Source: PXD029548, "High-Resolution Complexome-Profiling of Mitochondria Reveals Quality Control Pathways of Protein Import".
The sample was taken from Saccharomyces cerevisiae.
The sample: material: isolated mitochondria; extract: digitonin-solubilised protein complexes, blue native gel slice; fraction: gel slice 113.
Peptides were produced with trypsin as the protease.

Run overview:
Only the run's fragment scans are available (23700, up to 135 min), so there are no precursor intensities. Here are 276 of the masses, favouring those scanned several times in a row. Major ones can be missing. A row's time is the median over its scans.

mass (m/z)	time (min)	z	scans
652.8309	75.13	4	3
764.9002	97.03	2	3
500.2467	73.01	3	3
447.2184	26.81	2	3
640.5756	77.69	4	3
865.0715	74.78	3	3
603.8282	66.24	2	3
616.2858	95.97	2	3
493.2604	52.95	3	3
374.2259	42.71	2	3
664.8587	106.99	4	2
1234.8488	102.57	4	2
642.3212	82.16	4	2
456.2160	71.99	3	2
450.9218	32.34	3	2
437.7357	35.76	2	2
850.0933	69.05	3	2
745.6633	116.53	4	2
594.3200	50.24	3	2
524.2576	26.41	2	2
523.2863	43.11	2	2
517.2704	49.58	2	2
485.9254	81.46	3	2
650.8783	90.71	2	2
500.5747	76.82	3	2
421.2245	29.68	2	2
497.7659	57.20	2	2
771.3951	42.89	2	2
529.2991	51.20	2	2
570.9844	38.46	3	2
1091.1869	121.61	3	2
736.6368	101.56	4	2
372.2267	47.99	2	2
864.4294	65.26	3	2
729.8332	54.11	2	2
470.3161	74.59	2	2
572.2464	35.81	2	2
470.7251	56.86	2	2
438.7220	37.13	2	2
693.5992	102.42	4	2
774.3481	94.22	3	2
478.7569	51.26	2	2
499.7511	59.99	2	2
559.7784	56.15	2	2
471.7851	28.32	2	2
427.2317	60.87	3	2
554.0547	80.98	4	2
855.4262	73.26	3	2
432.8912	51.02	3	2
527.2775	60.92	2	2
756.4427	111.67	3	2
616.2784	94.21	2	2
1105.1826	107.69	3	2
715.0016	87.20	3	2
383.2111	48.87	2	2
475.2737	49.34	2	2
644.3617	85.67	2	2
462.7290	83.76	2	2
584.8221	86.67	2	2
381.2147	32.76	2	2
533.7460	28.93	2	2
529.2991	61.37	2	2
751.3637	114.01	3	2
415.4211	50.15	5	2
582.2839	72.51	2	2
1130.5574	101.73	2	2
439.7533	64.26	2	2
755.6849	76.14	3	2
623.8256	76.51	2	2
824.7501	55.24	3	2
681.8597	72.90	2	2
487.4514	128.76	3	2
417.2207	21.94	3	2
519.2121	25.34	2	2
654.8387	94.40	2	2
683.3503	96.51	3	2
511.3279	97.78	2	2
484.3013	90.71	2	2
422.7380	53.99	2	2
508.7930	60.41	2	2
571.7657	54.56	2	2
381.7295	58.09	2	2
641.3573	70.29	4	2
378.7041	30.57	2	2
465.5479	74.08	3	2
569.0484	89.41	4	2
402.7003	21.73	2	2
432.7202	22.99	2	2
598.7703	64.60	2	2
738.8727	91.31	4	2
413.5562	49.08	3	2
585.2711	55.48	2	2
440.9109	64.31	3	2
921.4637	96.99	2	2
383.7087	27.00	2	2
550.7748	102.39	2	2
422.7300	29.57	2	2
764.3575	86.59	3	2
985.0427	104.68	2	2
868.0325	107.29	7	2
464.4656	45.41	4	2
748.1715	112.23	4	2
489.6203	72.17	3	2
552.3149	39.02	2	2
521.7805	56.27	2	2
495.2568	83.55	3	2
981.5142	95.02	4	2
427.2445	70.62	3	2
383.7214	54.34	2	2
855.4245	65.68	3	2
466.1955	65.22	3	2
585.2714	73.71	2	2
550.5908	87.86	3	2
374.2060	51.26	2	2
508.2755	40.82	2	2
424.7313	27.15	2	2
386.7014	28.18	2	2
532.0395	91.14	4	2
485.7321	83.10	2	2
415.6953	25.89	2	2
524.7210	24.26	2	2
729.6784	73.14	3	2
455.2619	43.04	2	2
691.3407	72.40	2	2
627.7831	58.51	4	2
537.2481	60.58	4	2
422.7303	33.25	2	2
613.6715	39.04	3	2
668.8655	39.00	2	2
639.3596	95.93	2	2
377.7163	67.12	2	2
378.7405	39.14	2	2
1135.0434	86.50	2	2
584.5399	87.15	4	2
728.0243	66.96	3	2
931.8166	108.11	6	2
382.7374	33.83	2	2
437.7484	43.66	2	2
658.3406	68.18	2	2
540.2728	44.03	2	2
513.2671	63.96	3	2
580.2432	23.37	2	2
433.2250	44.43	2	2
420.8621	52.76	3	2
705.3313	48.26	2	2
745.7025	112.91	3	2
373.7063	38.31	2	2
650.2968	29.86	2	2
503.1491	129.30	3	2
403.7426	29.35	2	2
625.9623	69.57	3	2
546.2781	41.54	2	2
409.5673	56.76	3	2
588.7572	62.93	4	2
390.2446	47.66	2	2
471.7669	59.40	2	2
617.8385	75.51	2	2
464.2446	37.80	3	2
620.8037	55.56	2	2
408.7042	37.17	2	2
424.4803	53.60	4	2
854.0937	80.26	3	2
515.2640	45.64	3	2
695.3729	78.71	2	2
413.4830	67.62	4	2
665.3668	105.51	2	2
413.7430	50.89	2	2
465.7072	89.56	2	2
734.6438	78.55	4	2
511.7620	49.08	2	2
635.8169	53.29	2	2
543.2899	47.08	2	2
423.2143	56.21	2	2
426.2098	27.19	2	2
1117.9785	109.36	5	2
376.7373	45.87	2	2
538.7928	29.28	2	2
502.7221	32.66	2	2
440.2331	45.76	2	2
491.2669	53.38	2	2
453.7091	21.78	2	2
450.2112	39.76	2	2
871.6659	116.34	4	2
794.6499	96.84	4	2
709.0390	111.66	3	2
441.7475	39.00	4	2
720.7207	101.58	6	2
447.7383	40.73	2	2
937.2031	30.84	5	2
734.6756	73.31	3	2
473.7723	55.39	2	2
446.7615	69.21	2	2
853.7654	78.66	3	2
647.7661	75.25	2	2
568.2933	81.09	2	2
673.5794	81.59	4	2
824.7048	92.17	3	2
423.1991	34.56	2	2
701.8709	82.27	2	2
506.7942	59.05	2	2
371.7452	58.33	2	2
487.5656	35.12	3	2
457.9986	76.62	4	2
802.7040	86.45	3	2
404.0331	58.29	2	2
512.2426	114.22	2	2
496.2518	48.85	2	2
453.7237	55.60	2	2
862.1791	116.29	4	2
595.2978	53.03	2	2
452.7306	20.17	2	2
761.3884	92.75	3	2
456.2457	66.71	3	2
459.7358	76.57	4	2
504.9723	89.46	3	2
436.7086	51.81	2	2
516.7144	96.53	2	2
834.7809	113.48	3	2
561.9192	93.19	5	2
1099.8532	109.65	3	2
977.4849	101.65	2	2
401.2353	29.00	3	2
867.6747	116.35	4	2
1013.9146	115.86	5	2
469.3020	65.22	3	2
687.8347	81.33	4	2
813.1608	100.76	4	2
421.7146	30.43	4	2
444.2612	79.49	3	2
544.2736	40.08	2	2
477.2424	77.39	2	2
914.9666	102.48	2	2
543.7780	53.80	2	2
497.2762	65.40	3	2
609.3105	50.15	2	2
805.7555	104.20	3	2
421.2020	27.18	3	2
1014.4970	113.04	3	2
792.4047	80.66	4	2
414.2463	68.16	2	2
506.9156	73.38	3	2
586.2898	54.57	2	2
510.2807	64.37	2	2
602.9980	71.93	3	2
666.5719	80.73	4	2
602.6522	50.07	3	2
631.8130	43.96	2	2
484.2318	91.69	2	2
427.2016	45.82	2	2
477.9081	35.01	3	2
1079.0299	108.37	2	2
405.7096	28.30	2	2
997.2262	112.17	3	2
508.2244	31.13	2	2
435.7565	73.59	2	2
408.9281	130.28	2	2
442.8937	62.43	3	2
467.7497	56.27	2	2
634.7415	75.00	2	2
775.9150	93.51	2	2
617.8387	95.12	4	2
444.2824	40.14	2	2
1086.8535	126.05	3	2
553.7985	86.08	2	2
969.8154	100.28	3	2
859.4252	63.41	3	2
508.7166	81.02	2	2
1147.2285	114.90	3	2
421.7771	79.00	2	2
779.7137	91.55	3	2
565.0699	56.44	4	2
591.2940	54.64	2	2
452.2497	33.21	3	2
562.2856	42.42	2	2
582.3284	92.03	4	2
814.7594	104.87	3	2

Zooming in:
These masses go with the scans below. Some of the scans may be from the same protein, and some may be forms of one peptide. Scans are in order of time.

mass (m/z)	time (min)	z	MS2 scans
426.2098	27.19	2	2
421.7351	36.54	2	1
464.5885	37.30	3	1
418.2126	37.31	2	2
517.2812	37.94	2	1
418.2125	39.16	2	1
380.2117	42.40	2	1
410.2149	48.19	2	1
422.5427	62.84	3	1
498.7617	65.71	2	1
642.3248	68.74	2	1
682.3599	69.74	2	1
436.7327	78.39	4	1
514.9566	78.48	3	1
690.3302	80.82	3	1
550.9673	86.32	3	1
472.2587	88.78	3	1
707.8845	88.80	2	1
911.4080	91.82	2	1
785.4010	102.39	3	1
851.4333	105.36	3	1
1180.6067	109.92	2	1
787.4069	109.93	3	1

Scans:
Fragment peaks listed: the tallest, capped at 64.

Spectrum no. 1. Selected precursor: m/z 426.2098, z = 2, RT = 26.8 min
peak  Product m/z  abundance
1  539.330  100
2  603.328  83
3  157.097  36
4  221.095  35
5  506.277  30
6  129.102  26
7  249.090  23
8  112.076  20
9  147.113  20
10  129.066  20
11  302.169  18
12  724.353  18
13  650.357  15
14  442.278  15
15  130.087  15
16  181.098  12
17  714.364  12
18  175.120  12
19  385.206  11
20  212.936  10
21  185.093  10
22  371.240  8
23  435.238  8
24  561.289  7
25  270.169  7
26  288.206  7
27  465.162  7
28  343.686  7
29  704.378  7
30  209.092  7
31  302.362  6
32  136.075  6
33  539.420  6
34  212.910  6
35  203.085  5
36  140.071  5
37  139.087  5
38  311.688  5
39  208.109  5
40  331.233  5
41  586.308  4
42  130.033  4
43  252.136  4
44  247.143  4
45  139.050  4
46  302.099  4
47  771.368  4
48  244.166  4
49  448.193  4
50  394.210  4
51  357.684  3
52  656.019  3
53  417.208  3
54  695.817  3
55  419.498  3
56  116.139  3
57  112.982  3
Identified fragments:
m/z 175.120: y1 +R
m/z 288.206: y2 +I
m/z 435.238: y3 +M[Oxidation]
m/z 506.277: y4 +A
m/z 603.328: y5 +P
m/z 302.169: y5(2+)
m/z 704.378: y6 +T
m/z 249.090: b2 +M[Oxidation]T
m/z 371.240: y3-64
m/z 442.278: y4-64
m/z 539.330: y5-64
m/z 586.308: y5-17
m/z 270.169: y5-64(2+)
m/z 343.686: y6-18(2+)
m/z 185.093: b2-64
m/z 221.095: a2
m/z 394.210: precursor-64(2+)
m/z 417.208: precursor-18(2+)
First choice: M[Oxidation]TPAM[Oxidation]IR [confident]
From: Cytochrome c oxidase assembly factor 3, mitochondrial (COA3, Q3E7B2)

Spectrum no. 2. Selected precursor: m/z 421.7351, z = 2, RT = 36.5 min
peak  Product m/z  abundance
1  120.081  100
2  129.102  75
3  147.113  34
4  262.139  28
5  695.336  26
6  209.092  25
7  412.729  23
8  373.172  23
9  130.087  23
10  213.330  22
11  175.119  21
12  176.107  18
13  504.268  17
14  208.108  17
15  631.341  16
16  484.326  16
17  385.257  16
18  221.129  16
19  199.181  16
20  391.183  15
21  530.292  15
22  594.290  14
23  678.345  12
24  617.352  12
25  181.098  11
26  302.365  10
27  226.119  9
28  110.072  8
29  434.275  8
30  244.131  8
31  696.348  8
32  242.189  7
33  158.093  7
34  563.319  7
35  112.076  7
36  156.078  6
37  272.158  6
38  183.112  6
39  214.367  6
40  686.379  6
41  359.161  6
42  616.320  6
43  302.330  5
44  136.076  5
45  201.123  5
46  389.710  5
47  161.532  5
Identified fragments:
m/z 147.113: y1 +K
m/z 262.139: y2 +D
m/z 391.183: y3 +E
m/z 504.268: y4 +I
m/z 617.352: y5 +L
m/z 226.119: b2 +QP
m/z 696.348: b6
m/z 129.102: y1-18
m/z 130.087: y1-17
m/z 244.131: y2-18
m/z 373.172: y3-18
m/z 208.108: b2-18
m/z 209.092: b2-17
m/z 434.275: b4-18
m/z 563.319: b5-18
m/z 678.345: b6-18
m/z 412.729: precursor-18(2+)
First choice: QPLIEDK [confident]
From: Large ribosomal subunit protein mL38 (MRPL35, Q06678)

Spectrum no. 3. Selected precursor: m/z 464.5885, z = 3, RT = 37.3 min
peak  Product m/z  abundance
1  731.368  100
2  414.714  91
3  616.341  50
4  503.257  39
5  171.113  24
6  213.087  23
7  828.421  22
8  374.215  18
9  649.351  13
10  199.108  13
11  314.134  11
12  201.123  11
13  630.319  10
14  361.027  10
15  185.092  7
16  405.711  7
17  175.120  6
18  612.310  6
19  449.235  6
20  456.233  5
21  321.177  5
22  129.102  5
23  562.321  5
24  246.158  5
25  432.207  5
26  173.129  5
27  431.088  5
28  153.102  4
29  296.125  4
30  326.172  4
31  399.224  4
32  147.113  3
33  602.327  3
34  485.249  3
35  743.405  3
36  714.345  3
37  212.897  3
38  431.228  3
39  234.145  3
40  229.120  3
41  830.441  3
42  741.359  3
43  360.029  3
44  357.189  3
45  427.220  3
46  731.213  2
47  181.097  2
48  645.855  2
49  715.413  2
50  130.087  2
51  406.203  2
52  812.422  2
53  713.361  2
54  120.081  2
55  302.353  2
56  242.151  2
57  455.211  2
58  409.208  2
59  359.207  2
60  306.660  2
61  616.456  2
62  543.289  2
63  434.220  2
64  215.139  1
Identified fragments:
m/z 147.113: y1 +K
m/z 234.145: y2 +S
m/z 321.177: y3 +S
m/z 449.235: y4 +Q
m/z 562.321: y5 +I
m/z 649.351: y6 +S
m/z 645.855: y12(2+)
m/z 359.207: b3 +TTR
m/z 543.289: b5 +PS
m/z 630.319: b6 +S
m/z 743.405: b7 +L
m/z 830.441: b8 +S
m/z 129.102: y1-18
m/z 130.087: y1-17
m/z 431.228: y4-18
m/z 432.207: y4-17
m/z 185.092: b2-18
m/z 612.310: b6-18
m/z 306.660: b6-18(2+)
m/z 812.422: b8-18
m/z 602.327: a6
m/z 715.413: a7
First choice: TTRPSSLSIQSSK [probable]
From: Large ribosomal subunit protein mL38 (MRPL35, Q06678)

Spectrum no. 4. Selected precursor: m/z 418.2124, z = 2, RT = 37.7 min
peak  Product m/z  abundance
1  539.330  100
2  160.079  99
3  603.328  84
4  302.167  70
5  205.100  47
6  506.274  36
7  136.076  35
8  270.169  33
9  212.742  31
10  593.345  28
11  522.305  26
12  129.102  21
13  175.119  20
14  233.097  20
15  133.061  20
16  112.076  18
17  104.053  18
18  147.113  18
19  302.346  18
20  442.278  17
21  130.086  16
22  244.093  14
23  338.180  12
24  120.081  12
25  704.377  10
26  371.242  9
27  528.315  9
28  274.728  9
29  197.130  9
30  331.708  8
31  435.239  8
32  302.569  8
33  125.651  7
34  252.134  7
Against scan 1, this peptide measures about 15.99 Da lighter. Recurring here: that scan's y1, y3, y4, y5, y5(2+) and y6. Shifted by that mass: that scan's b2 to 233.097.
Identified fragments:
m/z 175.119: y1 +R
m/z 435.239: y3 +M[Oxidation]I
m/z 506.274: y4 +A
m/z 603.328: y5 +P
m/z 302.167: y5(2+)
m/z 704.377: y6 +T
m/z 233.097: b2 +MT
m/z 371.242: y3-64
m/z 442.278: y4-64
m/z 539.330: y5-64
m/z 270.169: y5-64(2+)
m/z 205.100: a2
m/z 104.053: M immonium
First choice: MTPAM[Oxidation]IR [confident]
From: Cytochrome c oxidase assembly factor 3, mitochondrial (COA3, Q3E7B2)

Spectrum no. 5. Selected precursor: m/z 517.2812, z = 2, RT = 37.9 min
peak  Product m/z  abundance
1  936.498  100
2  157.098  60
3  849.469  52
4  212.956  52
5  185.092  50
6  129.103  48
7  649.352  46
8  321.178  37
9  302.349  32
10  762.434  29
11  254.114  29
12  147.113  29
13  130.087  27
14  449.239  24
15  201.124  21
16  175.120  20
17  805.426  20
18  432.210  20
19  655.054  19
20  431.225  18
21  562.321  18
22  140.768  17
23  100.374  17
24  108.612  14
Relative to scan 3, this peptide measures about 358.20 Da lighter. The peaks in common include that scan's y1, y3, y4, y5 and y6. Shifted by that mass: that scan's b5 to 185.092 (b2 here).
Identified fragments:
m/z 147.113: y1 +K
m/z 321.178: y3 +SS
m/z 449.239: y4 +Q
m/z 562.321: y5 +I
m/z 649.352: y6 +S
m/z 762.434: y7 +L
m/z 849.469: y8 +S
m/z 936.498: y9 +S
m/z 185.092: b2 +PS
m/z 129.103: y1-18
m/z 130.087: y1-17
m/z 431.225: y4-18
m/z 432.210: y4-17
m/z 254.114: b3-18
m/z 157.098: a2
m/z 201.124: int. SL
First choice: PSSLSIQSSK [confident]
From: Large ribosomal subunit protein mL38 (MRPL35, Q06678)

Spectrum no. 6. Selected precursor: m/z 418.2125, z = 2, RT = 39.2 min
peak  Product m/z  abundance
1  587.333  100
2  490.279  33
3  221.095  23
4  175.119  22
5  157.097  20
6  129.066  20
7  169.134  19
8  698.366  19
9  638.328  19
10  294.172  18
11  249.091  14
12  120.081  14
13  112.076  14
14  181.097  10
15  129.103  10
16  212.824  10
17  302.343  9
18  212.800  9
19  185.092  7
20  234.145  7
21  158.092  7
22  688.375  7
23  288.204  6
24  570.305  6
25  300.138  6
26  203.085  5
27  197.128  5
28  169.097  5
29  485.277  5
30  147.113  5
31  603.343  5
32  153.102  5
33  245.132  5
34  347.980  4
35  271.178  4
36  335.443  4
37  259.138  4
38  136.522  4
Against scan 1, this peptide measures about 15.99 Da lighter. Recurring here: scan 1's b2, y1 and y2. Shifted by that mass, divided by the ion's charge: scan 1's y4 to 490.279, y5 to 587.333, y5(2+) to 294.172, y6 to 688.375.
Identified fragments:
m/z 175.119: y1 +R
m/z 288.204: y2 +I
m/z 490.279: y4 +AM
m/z 587.333: y5 +P
m/z 294.172: y5(2+)
m/z 688.375: y6 +T
m/z 249.091: b2 +M[Oxidation]T
m/z 158.092: y1-17
m/z 271.178: y2-17
m/z 570.305: y5-17
m/z 185.092: b2-64
m/z 221.095: a2
m/z 169.097: int. PA
m/z 203.085: int. AM
m/z 245.132: int. MI
m/z 300.138: int. PAM
First choice: M[Oxidation]TPAMIR [confident]
From: Cytochrome c oxidase assembly factor 3, mitochondrial (COA3, Q3E7B2)

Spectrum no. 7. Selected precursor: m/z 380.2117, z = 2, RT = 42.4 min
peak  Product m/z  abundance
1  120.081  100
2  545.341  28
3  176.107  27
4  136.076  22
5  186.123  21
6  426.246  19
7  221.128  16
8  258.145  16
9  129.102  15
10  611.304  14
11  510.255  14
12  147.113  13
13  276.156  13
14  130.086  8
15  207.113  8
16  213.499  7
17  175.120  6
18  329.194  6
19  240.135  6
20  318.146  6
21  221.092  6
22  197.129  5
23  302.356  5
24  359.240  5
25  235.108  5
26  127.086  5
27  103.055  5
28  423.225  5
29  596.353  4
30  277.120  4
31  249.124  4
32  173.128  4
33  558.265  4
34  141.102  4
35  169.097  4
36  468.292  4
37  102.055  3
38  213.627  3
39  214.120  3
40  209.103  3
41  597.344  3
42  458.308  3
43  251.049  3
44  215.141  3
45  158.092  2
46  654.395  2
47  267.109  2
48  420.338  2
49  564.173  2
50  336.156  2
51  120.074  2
Identified fragments:
m/z 175.120: y1 +R
m/z 329.194: y3 +PG
m/z 426.246: y4 +P
m/z 213.627: y4(2+)
m/z 596.353: y6 +GL
m/z 221.092: b2 +YG
m/z 158.092: y1-17
m/z 136.076: Y immonium
First choice: YGLPPGR [probable]
From: Large ribosomal subunit protein mL38 (MRPL35, Q06678)

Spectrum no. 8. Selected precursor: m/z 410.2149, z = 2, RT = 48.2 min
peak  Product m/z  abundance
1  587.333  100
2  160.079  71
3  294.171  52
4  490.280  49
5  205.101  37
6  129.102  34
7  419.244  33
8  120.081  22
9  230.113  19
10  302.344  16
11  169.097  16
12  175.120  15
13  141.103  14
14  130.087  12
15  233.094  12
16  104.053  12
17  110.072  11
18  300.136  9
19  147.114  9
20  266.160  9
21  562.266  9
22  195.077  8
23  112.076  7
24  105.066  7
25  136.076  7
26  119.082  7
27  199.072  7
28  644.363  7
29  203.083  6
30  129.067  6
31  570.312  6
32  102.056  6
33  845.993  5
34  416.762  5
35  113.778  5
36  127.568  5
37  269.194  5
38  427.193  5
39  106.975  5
Compared with scan 4, this peptide measures about 16.00 Da lighter. Shared peaks include scan 4's b2 and y1. Shifted by that mass, divided by the ion's charge: scan 4's y3 to 419.244, y4 to 490.280, y5 to 587.333, y5(2+) to 294.171.
Identified fragments:
m/z 175.120: y1 +R
m/z 419.244: y3 +MI
m/z 490.280: y4 +A
m/z 587.333: y5 +P
m/z 294.171: y5(2+)
m/z 233.094: b2 +MT
m/z 570.312: y5-17
m/z 205.101: a2
m/z 141.103: int. PA-28
m/z 169.097: int. PA
m/z 300.136: int. PAM
m/z 104.053: M immonium
First choice: MTPAMIR [probable]
From: Cytochrome c oxidase assembly factor 3, mitochondrial (COA3, Q3E7B2)

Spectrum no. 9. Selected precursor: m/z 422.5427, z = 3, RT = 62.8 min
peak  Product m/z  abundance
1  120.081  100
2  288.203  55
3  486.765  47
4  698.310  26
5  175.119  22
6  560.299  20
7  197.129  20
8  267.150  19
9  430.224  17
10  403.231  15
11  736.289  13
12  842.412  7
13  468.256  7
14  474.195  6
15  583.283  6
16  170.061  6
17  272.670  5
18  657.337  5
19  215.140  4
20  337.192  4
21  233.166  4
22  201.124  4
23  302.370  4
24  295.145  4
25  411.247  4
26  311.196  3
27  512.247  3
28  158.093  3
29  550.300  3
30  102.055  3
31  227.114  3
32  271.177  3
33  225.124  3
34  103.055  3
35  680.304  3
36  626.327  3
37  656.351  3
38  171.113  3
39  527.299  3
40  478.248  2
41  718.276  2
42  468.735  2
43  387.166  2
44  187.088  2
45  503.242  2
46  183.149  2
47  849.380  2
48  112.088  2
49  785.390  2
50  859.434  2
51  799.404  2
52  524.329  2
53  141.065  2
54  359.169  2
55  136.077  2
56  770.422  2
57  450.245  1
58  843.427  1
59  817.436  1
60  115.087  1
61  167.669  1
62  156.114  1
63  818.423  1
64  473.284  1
Identified fragments:
m/z 175.119: y1 +R
m/z 288.203: y2 +I
m/z 403.231: y3 +D
m/z 550.300: y4 +F
m/z 468.735: y7(2+) +RDD
m/z 512.247: y8(2+) +S
m/z 158.093: y1-17
m/z 271.177: y2-17
m/z 503.242: y8-18(2+)
m/z 225.124: b2-18
m/z 468.256: b4-18
m/z 583.283: b5-18
m/z 698.310: b6-18
m/z 102.055: a1
m/z 215.140: a2
m/z 201.124: int. LS
m/z 359.169: int. SRD
m/z 387.166: int. RDD
m/z 474.195: int. SRDD
m/z 112.088: R-17 immonium
m/z 120.081: F immonium
First choice: ELSRDDFDIR [confident]
From: Large ribosomal subunit protein mL38 (MRPL35, Q06678)

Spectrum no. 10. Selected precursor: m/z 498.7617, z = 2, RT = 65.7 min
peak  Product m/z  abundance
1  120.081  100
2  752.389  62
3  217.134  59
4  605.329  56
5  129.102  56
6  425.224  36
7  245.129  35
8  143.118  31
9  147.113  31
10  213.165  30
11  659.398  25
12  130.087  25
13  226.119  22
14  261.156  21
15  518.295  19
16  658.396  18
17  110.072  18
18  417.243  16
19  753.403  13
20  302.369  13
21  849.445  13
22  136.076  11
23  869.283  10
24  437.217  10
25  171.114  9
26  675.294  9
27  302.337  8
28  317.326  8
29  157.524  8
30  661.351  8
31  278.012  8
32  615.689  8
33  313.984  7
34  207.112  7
Identified fragments:
m/z 147.113: y1 +K
m/z 261.156: y2 +N
m/z 417.243: y4 +GV
m/z 518.295: y5 +T
m/z 605.329: y6 +S
m/z 752.389: y7 +F
m/z 849.445: y8 +P
m/z 425.224: y8(2+)
m/z 245.129: b2 +FP
m/z 129.102: y1-18
m/z 130.087: y1-17
m/z 217.134: a2
m/z 120.081: F immonium
First choice: FPFSTGVNK [confident]
From: Large ribosomal subunit protein mL38 (MRPL35, Q06678)

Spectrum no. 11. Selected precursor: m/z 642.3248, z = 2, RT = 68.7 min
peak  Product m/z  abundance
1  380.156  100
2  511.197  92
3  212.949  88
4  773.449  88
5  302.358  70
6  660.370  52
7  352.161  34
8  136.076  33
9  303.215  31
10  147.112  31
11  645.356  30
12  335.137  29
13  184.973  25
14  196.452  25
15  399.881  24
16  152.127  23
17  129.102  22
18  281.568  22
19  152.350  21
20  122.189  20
Identified fragments:
m/z 147.112: y1 +K
m/z 303.215: y2 +R
m/z 660.370: y5 +EID
m/z 773.449: y6 +L
m/z 380.156: b4
m/z 511.197: b5 +M
m/z 129.102: y1-18
m/z 352.161: a4
First choice: [Gln->pyro-Glu]-QGPNMLEIDRK [confident]
From: Large ribosomal subunit protein mL38 (MRPL35, Q06678)

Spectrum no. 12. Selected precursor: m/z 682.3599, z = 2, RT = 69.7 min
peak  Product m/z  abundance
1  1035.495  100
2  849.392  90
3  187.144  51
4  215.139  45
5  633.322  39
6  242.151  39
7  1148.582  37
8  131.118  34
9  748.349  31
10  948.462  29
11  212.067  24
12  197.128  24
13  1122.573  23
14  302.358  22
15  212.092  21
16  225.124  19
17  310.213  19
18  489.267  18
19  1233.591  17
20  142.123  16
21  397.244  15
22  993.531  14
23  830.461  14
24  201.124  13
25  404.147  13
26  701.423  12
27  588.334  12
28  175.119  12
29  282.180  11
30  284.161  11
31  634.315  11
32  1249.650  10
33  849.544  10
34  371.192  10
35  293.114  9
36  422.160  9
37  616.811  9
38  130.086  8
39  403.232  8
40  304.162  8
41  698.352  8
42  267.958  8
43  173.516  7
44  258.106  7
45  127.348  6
Identified fragments:
m/z 489.267: y4
m/z 588.334: y5 +V
m/z 701.423: y6 +L
m/z 830.461: y7 +E
m/z 993.531: y8 +Y
m/z 1122.573: y9 +E
m/z 242.151: b2 +IQ
m/z 371.192: b3 +E
m/z 130.086: y1-17
m/z 1233.591: y10-17
m/z 616.811: y10-18(2+)
m/z 225.124: b2-17
m/z 404.147: int. EYE-18
m/z 422.160: int. EYE
First choice: IQEYELVNVEK [confident]
From: Large ribosomal subunit protein mL38 (MRPL35, Q06678)
Probably mixed in: LTISVTDTEVER (2+), giving y1 175.119, b2 215.139, y2 304.162, y3 403.232, y5 633.322, y6 748.349, y7 849.392, y8 948.462, y9 1035.495, y10 1148.582

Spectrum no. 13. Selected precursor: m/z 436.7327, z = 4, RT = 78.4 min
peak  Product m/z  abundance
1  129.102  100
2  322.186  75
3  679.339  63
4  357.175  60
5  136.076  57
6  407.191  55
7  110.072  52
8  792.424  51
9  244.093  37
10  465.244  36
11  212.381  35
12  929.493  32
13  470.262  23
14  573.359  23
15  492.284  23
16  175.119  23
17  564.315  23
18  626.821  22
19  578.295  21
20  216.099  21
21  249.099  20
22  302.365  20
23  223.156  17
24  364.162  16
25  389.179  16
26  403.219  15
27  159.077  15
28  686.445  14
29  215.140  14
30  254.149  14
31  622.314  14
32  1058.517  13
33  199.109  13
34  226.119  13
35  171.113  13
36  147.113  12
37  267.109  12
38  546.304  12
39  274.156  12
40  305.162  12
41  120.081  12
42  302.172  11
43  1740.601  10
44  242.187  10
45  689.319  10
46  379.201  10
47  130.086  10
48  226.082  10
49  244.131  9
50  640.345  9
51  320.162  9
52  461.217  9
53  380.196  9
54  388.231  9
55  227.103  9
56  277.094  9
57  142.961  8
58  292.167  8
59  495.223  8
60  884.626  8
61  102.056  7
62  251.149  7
Identified fragments:
m/z 175.119: y1 +R
m/z 322.186: y2 +F
m/z 564.315: y4 +EI
m/z 679.339: y5 +D
m/z 792.424: y6 +I
m/z 929.493: y7 +H
m/z 465.244: y7(2+)
m/z 1058.517: y8 +E
m/z 578.295: y9(2+) +P
m/z 626.821: y10(2+) +P
m/z 242.187: b2 +IK
m/z 492.284: b4 +YS
m/z 305.162: y2-17
m/z 546.304: y4-18
m/z 388.231: b3-17
m/z 199.109: int. PE-28
m/z 223.156: int. HI-28
m/z 227.103: int. PE
m/z 249.099: int. EH-18
m/z 251.149: int. HI
m/z 267.109: int. EH
m/z 292.167: int. KY
m/z 364.162: int. PEH
m/z 379.201: int. KYS
m/z 380.196: int. EHI
m/z 461.217: int. PPEH
m/z 495.223: int. EHID
m/z 102.056: E immonium
m/z 110.072: H immonium
m/z 120.081: F immonium
m/z 136.076: Y immonium
First choice: IKYSPPEHIDEIFR [confident]
From: Large ribosomal subunit protein mL38 (MRPL35, Q06678)

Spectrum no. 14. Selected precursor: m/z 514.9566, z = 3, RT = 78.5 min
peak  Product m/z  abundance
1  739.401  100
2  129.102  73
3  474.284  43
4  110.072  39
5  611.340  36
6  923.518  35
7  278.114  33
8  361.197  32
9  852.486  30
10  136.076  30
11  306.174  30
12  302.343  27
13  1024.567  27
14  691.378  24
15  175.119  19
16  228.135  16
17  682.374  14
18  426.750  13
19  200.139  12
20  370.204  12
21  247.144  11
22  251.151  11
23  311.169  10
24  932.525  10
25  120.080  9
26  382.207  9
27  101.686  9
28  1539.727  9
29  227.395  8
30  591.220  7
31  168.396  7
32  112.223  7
Identified fragments:
m/z 175.119: y1 +R
m/z 361.197: y2 +W
m/z 474.284: y3 +I
m/z 611.340: y4 +H
m/z 306.174: y4(2+)
m/z 682.374: y5 +A
m/z 739.401: y6 +G
m/z 370.204: y6(2+)
m/z 852.486: y7 +I
m/z 426.750: y7(2+)
m/z 923.518: y8 +A
m/z 1024.567: y9 +T
m/z 691.378: b6
m/z 932.525: b9 +IGA
m/z 200.139: int. NL-28
m/z 228.135: int. NL
m/z 251.151: int. HI
m/z 278.114: int. YN
m/z 110.072: H immonium
m/z 136.076: Y immonium
First choice: KYNLTAIGAHIWR [confident]
From: Large ribosomal subunit protein mL38 (MRPL35, Q06678)

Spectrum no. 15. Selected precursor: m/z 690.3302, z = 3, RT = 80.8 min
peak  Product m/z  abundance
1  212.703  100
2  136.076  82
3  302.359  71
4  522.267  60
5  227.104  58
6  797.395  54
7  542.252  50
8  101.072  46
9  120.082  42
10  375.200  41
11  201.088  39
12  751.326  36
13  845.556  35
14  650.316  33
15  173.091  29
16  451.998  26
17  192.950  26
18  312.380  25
Identified fragments:
m/z 375.200: y3 +NNK
m/z 522.267: y4 +F
m/z 650.316: y5 +Q
m/z 797.395: y6 +F
m/z 201.088: b2 +AE
m/z 542.252: b5 +INN
m/z 751.326: b7-17
m/z 173.091: a2
m/z 227.104: int. PE
m/z 101.072: Q immonium
m/z 120.082: F immonium
m/z 136.076: Y immonium
First choice: AEINNPEVQYNFQFNNK [probable]
From: Large ribosomal subunit protein mL38 (MRPL35, Q06678)

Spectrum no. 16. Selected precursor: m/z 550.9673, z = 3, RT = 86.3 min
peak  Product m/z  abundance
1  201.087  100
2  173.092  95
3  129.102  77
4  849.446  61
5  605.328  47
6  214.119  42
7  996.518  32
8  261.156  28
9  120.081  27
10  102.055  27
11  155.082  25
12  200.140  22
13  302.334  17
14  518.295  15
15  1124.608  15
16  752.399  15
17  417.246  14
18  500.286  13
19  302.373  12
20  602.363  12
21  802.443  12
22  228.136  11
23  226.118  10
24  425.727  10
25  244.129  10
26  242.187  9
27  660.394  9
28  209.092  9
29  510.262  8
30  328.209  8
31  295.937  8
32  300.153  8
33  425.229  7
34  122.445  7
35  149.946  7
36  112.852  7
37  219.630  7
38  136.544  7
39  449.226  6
Compared with scan 10, the neutral mass is about 654.37 Da heavier. The peaks in common include scan 10's y2, y4, y5, y6, y7, y8 and y8(2+).
Identified fragments:
m/z 261.156: y2 +NK
m/z 417.246: y4 +GV
m/z 518.295: y5 +T
m/z 605.328: y6 +S
m/z 752.399: y7 +F
m/z 849.446: y8 +P
m/z 425.229: y8(2+)
m/z 996.518: y9 +F
m/z 1124.608: y10 +K
m/z 201.087: b2 +AE
m/z 300.153: b3 +V
m/z 802.443: b7
m/z 129.102: y1-18
m/z 244.129: y2-17
m/z 500.286: y5-18
m/z 510.262: b5-17
m/z 173.092: a2
m/z 200.140: int. NI-28
m/z 214.119: int. VN
m/z 228.136: int. NI
m/z 242.187: int. IK
m/z 102.055: E immonium
m/z 120.081: F immonium
First choice: AEVNIKFPFSTGVNK [confident]
From: Large ribosomal subunit protein mL38 (MRPL35, Q06678)

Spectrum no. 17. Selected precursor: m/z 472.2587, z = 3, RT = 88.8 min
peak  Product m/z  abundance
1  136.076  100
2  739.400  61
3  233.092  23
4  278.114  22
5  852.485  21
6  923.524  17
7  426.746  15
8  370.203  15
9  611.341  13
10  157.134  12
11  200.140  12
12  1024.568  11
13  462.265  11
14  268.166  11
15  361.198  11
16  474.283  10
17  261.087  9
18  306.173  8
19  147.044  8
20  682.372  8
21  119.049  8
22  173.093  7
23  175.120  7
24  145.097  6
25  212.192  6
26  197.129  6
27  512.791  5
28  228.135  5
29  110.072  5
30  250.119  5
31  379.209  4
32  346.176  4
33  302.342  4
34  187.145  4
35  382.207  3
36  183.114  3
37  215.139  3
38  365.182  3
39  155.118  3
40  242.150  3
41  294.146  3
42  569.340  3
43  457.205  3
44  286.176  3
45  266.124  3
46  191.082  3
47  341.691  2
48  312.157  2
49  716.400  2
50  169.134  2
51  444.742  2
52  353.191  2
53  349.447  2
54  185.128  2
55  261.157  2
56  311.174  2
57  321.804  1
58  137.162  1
Relative to scan 14, this peptide measures about 128.09 Da lighter. Shared peaks include scan 14's y4(2+), y5, y6, y6(2+), y7, y7(2+), y8 and y9.
Identified fragments:
m/z 175.120: y1 +R
m/z 361.198: y2 +W
m/z 474.283: y3 +I
m/z 611.341: y4 +H
m/z 306.173: y4(2+)
m/z 682.372: y5 +A
m/z 341.691: y5(2+)
m/z 739.400: y6 +G
m/z 370.203: y6(2+)
m/z 852.485: y7 +I
m/z 426.746: y7(2+)
m/z 923.524: y8 +A
m/z 462.265: y8(2+)
m/z 1024.568: y9 +T
m/z 512.791: y9(2+)
m/z 278.114: b2 +YN
m/z 261.087: b2-17
m/z 250.119: a2
m/z 145.097: int. TA-28
m/z 157.134: int. AI-28
m/z 173.093: int. TA
m/z 185.128: int. AI
m/z 187.145: int. LT-28
m/z 197.129: int. LT-18
m/z 200.140: int. NL-28
m/z 215.139: int. LT
m/z 228.135: int. NL
m/z 242.150: int. AIG
m/z 266.124: int. GAH
m/z 268.166: int. LTA-18
m/z 286.176: int. LTA
m/z 379.209: int. IGAH
m/z 110.072: H immonium
m/z 136.076: Y immonium
First choice: YNLTAIGAHIWR [confident]
From: Large ribosomal subunit protein mL38 (MRPL35, Q06678)

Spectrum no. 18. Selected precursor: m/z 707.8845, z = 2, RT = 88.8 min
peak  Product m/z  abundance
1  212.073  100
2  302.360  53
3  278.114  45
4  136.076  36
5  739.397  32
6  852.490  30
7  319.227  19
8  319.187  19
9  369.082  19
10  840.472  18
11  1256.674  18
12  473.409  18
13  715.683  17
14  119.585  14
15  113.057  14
The same neutral mass as scan 17, at another charge and at about the same time. Shared peaks include scan 17's b2, y6 and y7.
Identified fragments:
m/z 739.397: y6
m/z 852.490: y7 +I
m/z 278.114: b2 +YN
m/z 136.076: Y immonium
First choice: YNLTAIGAHIWR [probable]
From: Large ribosomal subunit protein mL38 (MRPL35, Q06678)

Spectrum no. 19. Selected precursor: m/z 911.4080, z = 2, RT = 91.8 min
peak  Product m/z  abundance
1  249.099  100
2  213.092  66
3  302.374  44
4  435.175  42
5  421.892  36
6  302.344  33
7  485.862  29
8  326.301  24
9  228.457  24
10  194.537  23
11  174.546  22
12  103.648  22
Identified fragments:
m/z 249.099: b2 +[Gln->pyro-Glu]-QH
m/z 435.175: b3 +W
First choice: [Gln->pyro-Glu]-QHWESYGQM[Oxidation]LLM[Oxidation]QR [possible]
From: Large ribosomal subunit protein mL38 (MRPL35, Q06678), if the peptide is right

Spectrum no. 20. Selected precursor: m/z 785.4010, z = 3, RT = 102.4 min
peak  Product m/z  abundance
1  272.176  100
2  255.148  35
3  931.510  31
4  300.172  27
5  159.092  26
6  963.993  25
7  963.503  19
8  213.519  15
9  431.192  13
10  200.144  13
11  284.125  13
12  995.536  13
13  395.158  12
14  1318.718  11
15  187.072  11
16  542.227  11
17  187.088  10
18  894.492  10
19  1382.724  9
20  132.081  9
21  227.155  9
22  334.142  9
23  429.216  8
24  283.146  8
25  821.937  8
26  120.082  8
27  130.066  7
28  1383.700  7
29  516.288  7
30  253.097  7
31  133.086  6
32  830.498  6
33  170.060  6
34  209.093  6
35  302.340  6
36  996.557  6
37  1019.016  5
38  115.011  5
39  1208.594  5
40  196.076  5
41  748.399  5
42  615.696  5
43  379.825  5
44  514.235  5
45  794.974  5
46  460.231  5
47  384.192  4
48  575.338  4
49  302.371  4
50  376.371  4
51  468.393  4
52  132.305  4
Identified fragments:
m/z 894.492: y7
m/z 995.536: y8 +T
m/z 1382.724: y12
m/z 748.399: y13(2+) +L
m/z 821.937: y14(2+) +F
m/z 963.503: y17(2+) +PGE
m/z 300.172: b2 +WI
m/z 429.216: b3 +E
m/z 1318.718: y12-64
m/z 1019.016: y18-18(2+)
m/z 272.176: a2
m/z 284.125: int. EPG
m/z 334.142: int. GEF
m/z 431.192: int. PGEF
m/z 120.082: F immonium
m/z 159.092: W immonium
First choice: WIEPGEFLSSNVTSM[Oxidation]RPIFK [probable]
From: Large ribosomal subunit protein mL38 (MRPL35, Q06678)

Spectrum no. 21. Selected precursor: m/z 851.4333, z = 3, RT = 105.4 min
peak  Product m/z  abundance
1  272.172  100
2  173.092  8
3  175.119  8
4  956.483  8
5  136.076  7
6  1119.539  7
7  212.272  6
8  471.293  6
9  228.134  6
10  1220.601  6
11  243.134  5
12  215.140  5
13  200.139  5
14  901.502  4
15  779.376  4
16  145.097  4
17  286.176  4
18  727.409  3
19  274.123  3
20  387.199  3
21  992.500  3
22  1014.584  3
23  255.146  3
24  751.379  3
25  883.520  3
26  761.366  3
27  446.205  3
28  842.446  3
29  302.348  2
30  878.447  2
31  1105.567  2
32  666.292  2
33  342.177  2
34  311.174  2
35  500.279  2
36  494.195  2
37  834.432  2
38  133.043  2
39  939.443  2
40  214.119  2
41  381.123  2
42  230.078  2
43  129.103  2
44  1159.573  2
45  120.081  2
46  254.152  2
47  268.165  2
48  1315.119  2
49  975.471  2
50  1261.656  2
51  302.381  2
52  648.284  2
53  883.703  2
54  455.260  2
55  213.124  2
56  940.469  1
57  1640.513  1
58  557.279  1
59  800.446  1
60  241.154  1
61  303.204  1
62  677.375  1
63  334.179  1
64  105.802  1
Identified fragments:
m/z 175.119: y1 +R
m/z 272.172: y2 +P
m/z 387.199: y3 +D
m/z 500.279: y4 +I
m/z 727.409: y6 +NL
m/z 842.446: y7 +D
m/z 956.483: y8 +N
m/z 1119.539: y9 +Y
m/z 1220.601: y10 +T
m/z 173.092: b2 +TA
m/z 286.176: b3 +L
m/z 446.205: b4 +C[Carbamidomethyl]
m/z 666.292: b6 +YG
m/z 779.376: b7 +L
m/z 878.447: b8 +V
m/z 992.500: b9 +N
m/z 1105.567: b10 +I
m/z 255.146: y2-17
m/z 939.443: y8-17
m/z 268.165: b3-18
m/z 648.284: b6-18
m/z 761.366: b7-18
m/z 975.471: b9-17
m/z 145.097: a2
m/z 751.379: a7
m/z 200.139: int. NI-28
m/z 214.119: int. VN
m/z 215.140: int. LT
m/z 228.134: int. NI
m/z 230.078: int. ND
m/z 274.123: int. LC[Carbamidomethyl]
m/z 334.179: int. YGL
m/z 342.177: int. NIN
m/z 381.123: int. C[Carbamidomethyl]YG
m/z 455.260: int. NINL
m/z 133.043: C(cam) immonium
m/z 136.076: Y immonium
First choice: TALC[Carbamidomethyl]YGLVNINLTYNDNLIDPR [confident]
From: Large ribosomal subunit protein mL38 (MRPL35, Q06678)

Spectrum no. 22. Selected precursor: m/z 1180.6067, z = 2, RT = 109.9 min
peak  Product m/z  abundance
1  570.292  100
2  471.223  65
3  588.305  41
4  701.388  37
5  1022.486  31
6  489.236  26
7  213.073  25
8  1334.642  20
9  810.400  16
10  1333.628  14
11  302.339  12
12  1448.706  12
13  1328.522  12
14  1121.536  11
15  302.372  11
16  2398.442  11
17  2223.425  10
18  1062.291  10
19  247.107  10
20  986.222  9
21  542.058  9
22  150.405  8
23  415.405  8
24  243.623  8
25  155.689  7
Identified fragments:
m/z 810.400: y7
m/z 1022.486: y9 +PD
m/z 1121.536: y10 +V
m/z 1333.628: y12 +PD
m/z 489.236: b4
m/z 588.305: b5 +V
m/z 701.388: b6 +L
m/z 471.223: b4-18
m/z 570.292: b5-18
m/z 1334.642: y12 isotope
First choice: [Gln->pyro-Glu]-QLYTVLIVNPDVPDLSNDSFK [probable]
From: Large ribosomal subunit protein mL38 (MRPL35, Q06678)

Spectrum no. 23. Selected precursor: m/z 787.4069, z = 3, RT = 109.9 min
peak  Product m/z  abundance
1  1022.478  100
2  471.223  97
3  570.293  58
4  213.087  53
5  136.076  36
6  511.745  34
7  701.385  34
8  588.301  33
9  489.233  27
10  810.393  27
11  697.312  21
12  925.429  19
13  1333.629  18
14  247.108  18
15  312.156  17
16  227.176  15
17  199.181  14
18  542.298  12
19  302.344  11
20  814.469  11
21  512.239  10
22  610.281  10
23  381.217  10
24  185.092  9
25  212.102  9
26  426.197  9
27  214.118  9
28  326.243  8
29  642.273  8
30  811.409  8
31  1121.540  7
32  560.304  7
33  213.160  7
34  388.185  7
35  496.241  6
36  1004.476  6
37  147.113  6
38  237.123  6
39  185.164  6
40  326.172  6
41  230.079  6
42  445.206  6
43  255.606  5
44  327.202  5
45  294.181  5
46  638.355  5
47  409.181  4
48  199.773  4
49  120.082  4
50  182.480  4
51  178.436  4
Same neutral mass as scan 22, in a different charge state and at about the same time. The peaks in common include that scan's b4, b5, b6, y7, y9, y10 and y12.
Identified fragments:
m/z 147.113: y1 +K
m/z 294.181: y2 +F
m/z 381.217: y3 +S
m/z 496.241: y4 +D
m/z 610.281: y5 +N
m/z 697.312: y6 +S
m/z 810.393: y7 +L
m/z 925.429: y8 +D
m/z 1022.478: y9 +P
m/z 511.745: y9(2+)
m/z 1121.540: y10 +V
m/z 1333.629: y12 +PD
m/z 388.185: b3 +[Gln->pyro-Glu]-QLY
m/z 489.233: b4 +T
m/z 588.301: b5 +V
m/z 701.385: b6 +L
m/z 814.469: b7 +I
m/z 1004.476: y9-18
m/z 471.223: b4-18
m/z 570.293: b5-18
m/z 560.304: a5
m/z 185.092: int. PD-28
m/z 185.164: int. VL-28
m/z 199.181: int. LI-28
m/z 212.102: int. NP
m/z 213.087: int. PD
m/z 213.160: int. VL
m/z 214.118: int. VN
m/z 227.176: int. LI
m/z 312.156: int. PDV
m/z 326.172: int. PDL
m/z 326.243: int. VLI
m/z 327.202: int. IVN
m/z 426.197: int. VNPD
m/z 642.273: int. PDLSND
m/z 120.082: F immonium
m/z 136.076: Y immonium
First choice: [Gln->pyro-Glu]-QLYTVLIVNPDVPDLSNDSFK [confident]
From: Large ribosomal subunit protein mL38 (MRPL35, Q06678)

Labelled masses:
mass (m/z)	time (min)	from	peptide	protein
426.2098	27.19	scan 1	M[Oxidation]TPAM[Oxidation]IR	COA3
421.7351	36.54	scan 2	QPLIEDK	MRPL35
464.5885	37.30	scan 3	TTRPSSLSIQSSK	MRPL35
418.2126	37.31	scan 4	MTPAM[Oxidation]IR	COA3
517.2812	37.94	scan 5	PSSLSIQSSK	MRPL35
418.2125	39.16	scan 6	M[Oxidation]TPAMIR	COA3
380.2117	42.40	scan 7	YGLPPGR	MRPL35
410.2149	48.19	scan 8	MTPAMIR	COA3
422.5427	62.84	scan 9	ELSRDDFDIR	MRPL35
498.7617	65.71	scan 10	FPFSTGVNK	MRPL35
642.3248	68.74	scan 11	[Gln->pyro-Glu]-QGPNMLEIDRK	MRPL35
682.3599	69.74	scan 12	IQEYELVNVEK	MRPL35
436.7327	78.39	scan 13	IKYSPPEHIDEIFR	MRPL35
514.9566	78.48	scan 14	KYNLTAIGAHIWR	MRPL35
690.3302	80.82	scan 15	AEINNPEVQYNFQFNNK	MRPL35
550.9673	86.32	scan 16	AEVNIKFPFSTGVNK	MRPL35
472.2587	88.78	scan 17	YNLTAIGAHIWR	MRPL35
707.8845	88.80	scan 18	YNLTAIGAHIWR	MRPL35
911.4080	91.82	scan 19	[Gln->pyro-Glu]-QHWESYGQM[Oxidation]LLM[Oxidation]QR (uncertain)	MRPL35, if the peptide is right
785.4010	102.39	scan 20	WIEPGEFLSSNVTSM[Oxidation]RPIFK	MRPL35
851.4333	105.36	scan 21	TALC[Carbamidomethyl]YGLVNINLTYNDNLIDPR	MRPL35
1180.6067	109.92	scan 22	[Gln->pyro-Glu]-QLYTVLIVNPDVPDLSNDSFK	MRPL35
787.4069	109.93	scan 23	[Gln->pyro-Glu]-QLYTVLIVNPDVPDLSNDSFK	MRPL35

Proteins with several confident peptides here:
- Scans 2, 3, 5, 7, 9, 10, 11, 12, 13, 14, 15, 16, 17, 18, 20, 21, 22 and 23: 16 peptides of Large ribosomal subunit protein mL38 (MRPL35, Q06678). These scans cover residues 26-38, 62-75, 108-124, 176-264, 296-323, 328-340 and 354-360 of its 367 residues. Scan 19 may belong here too.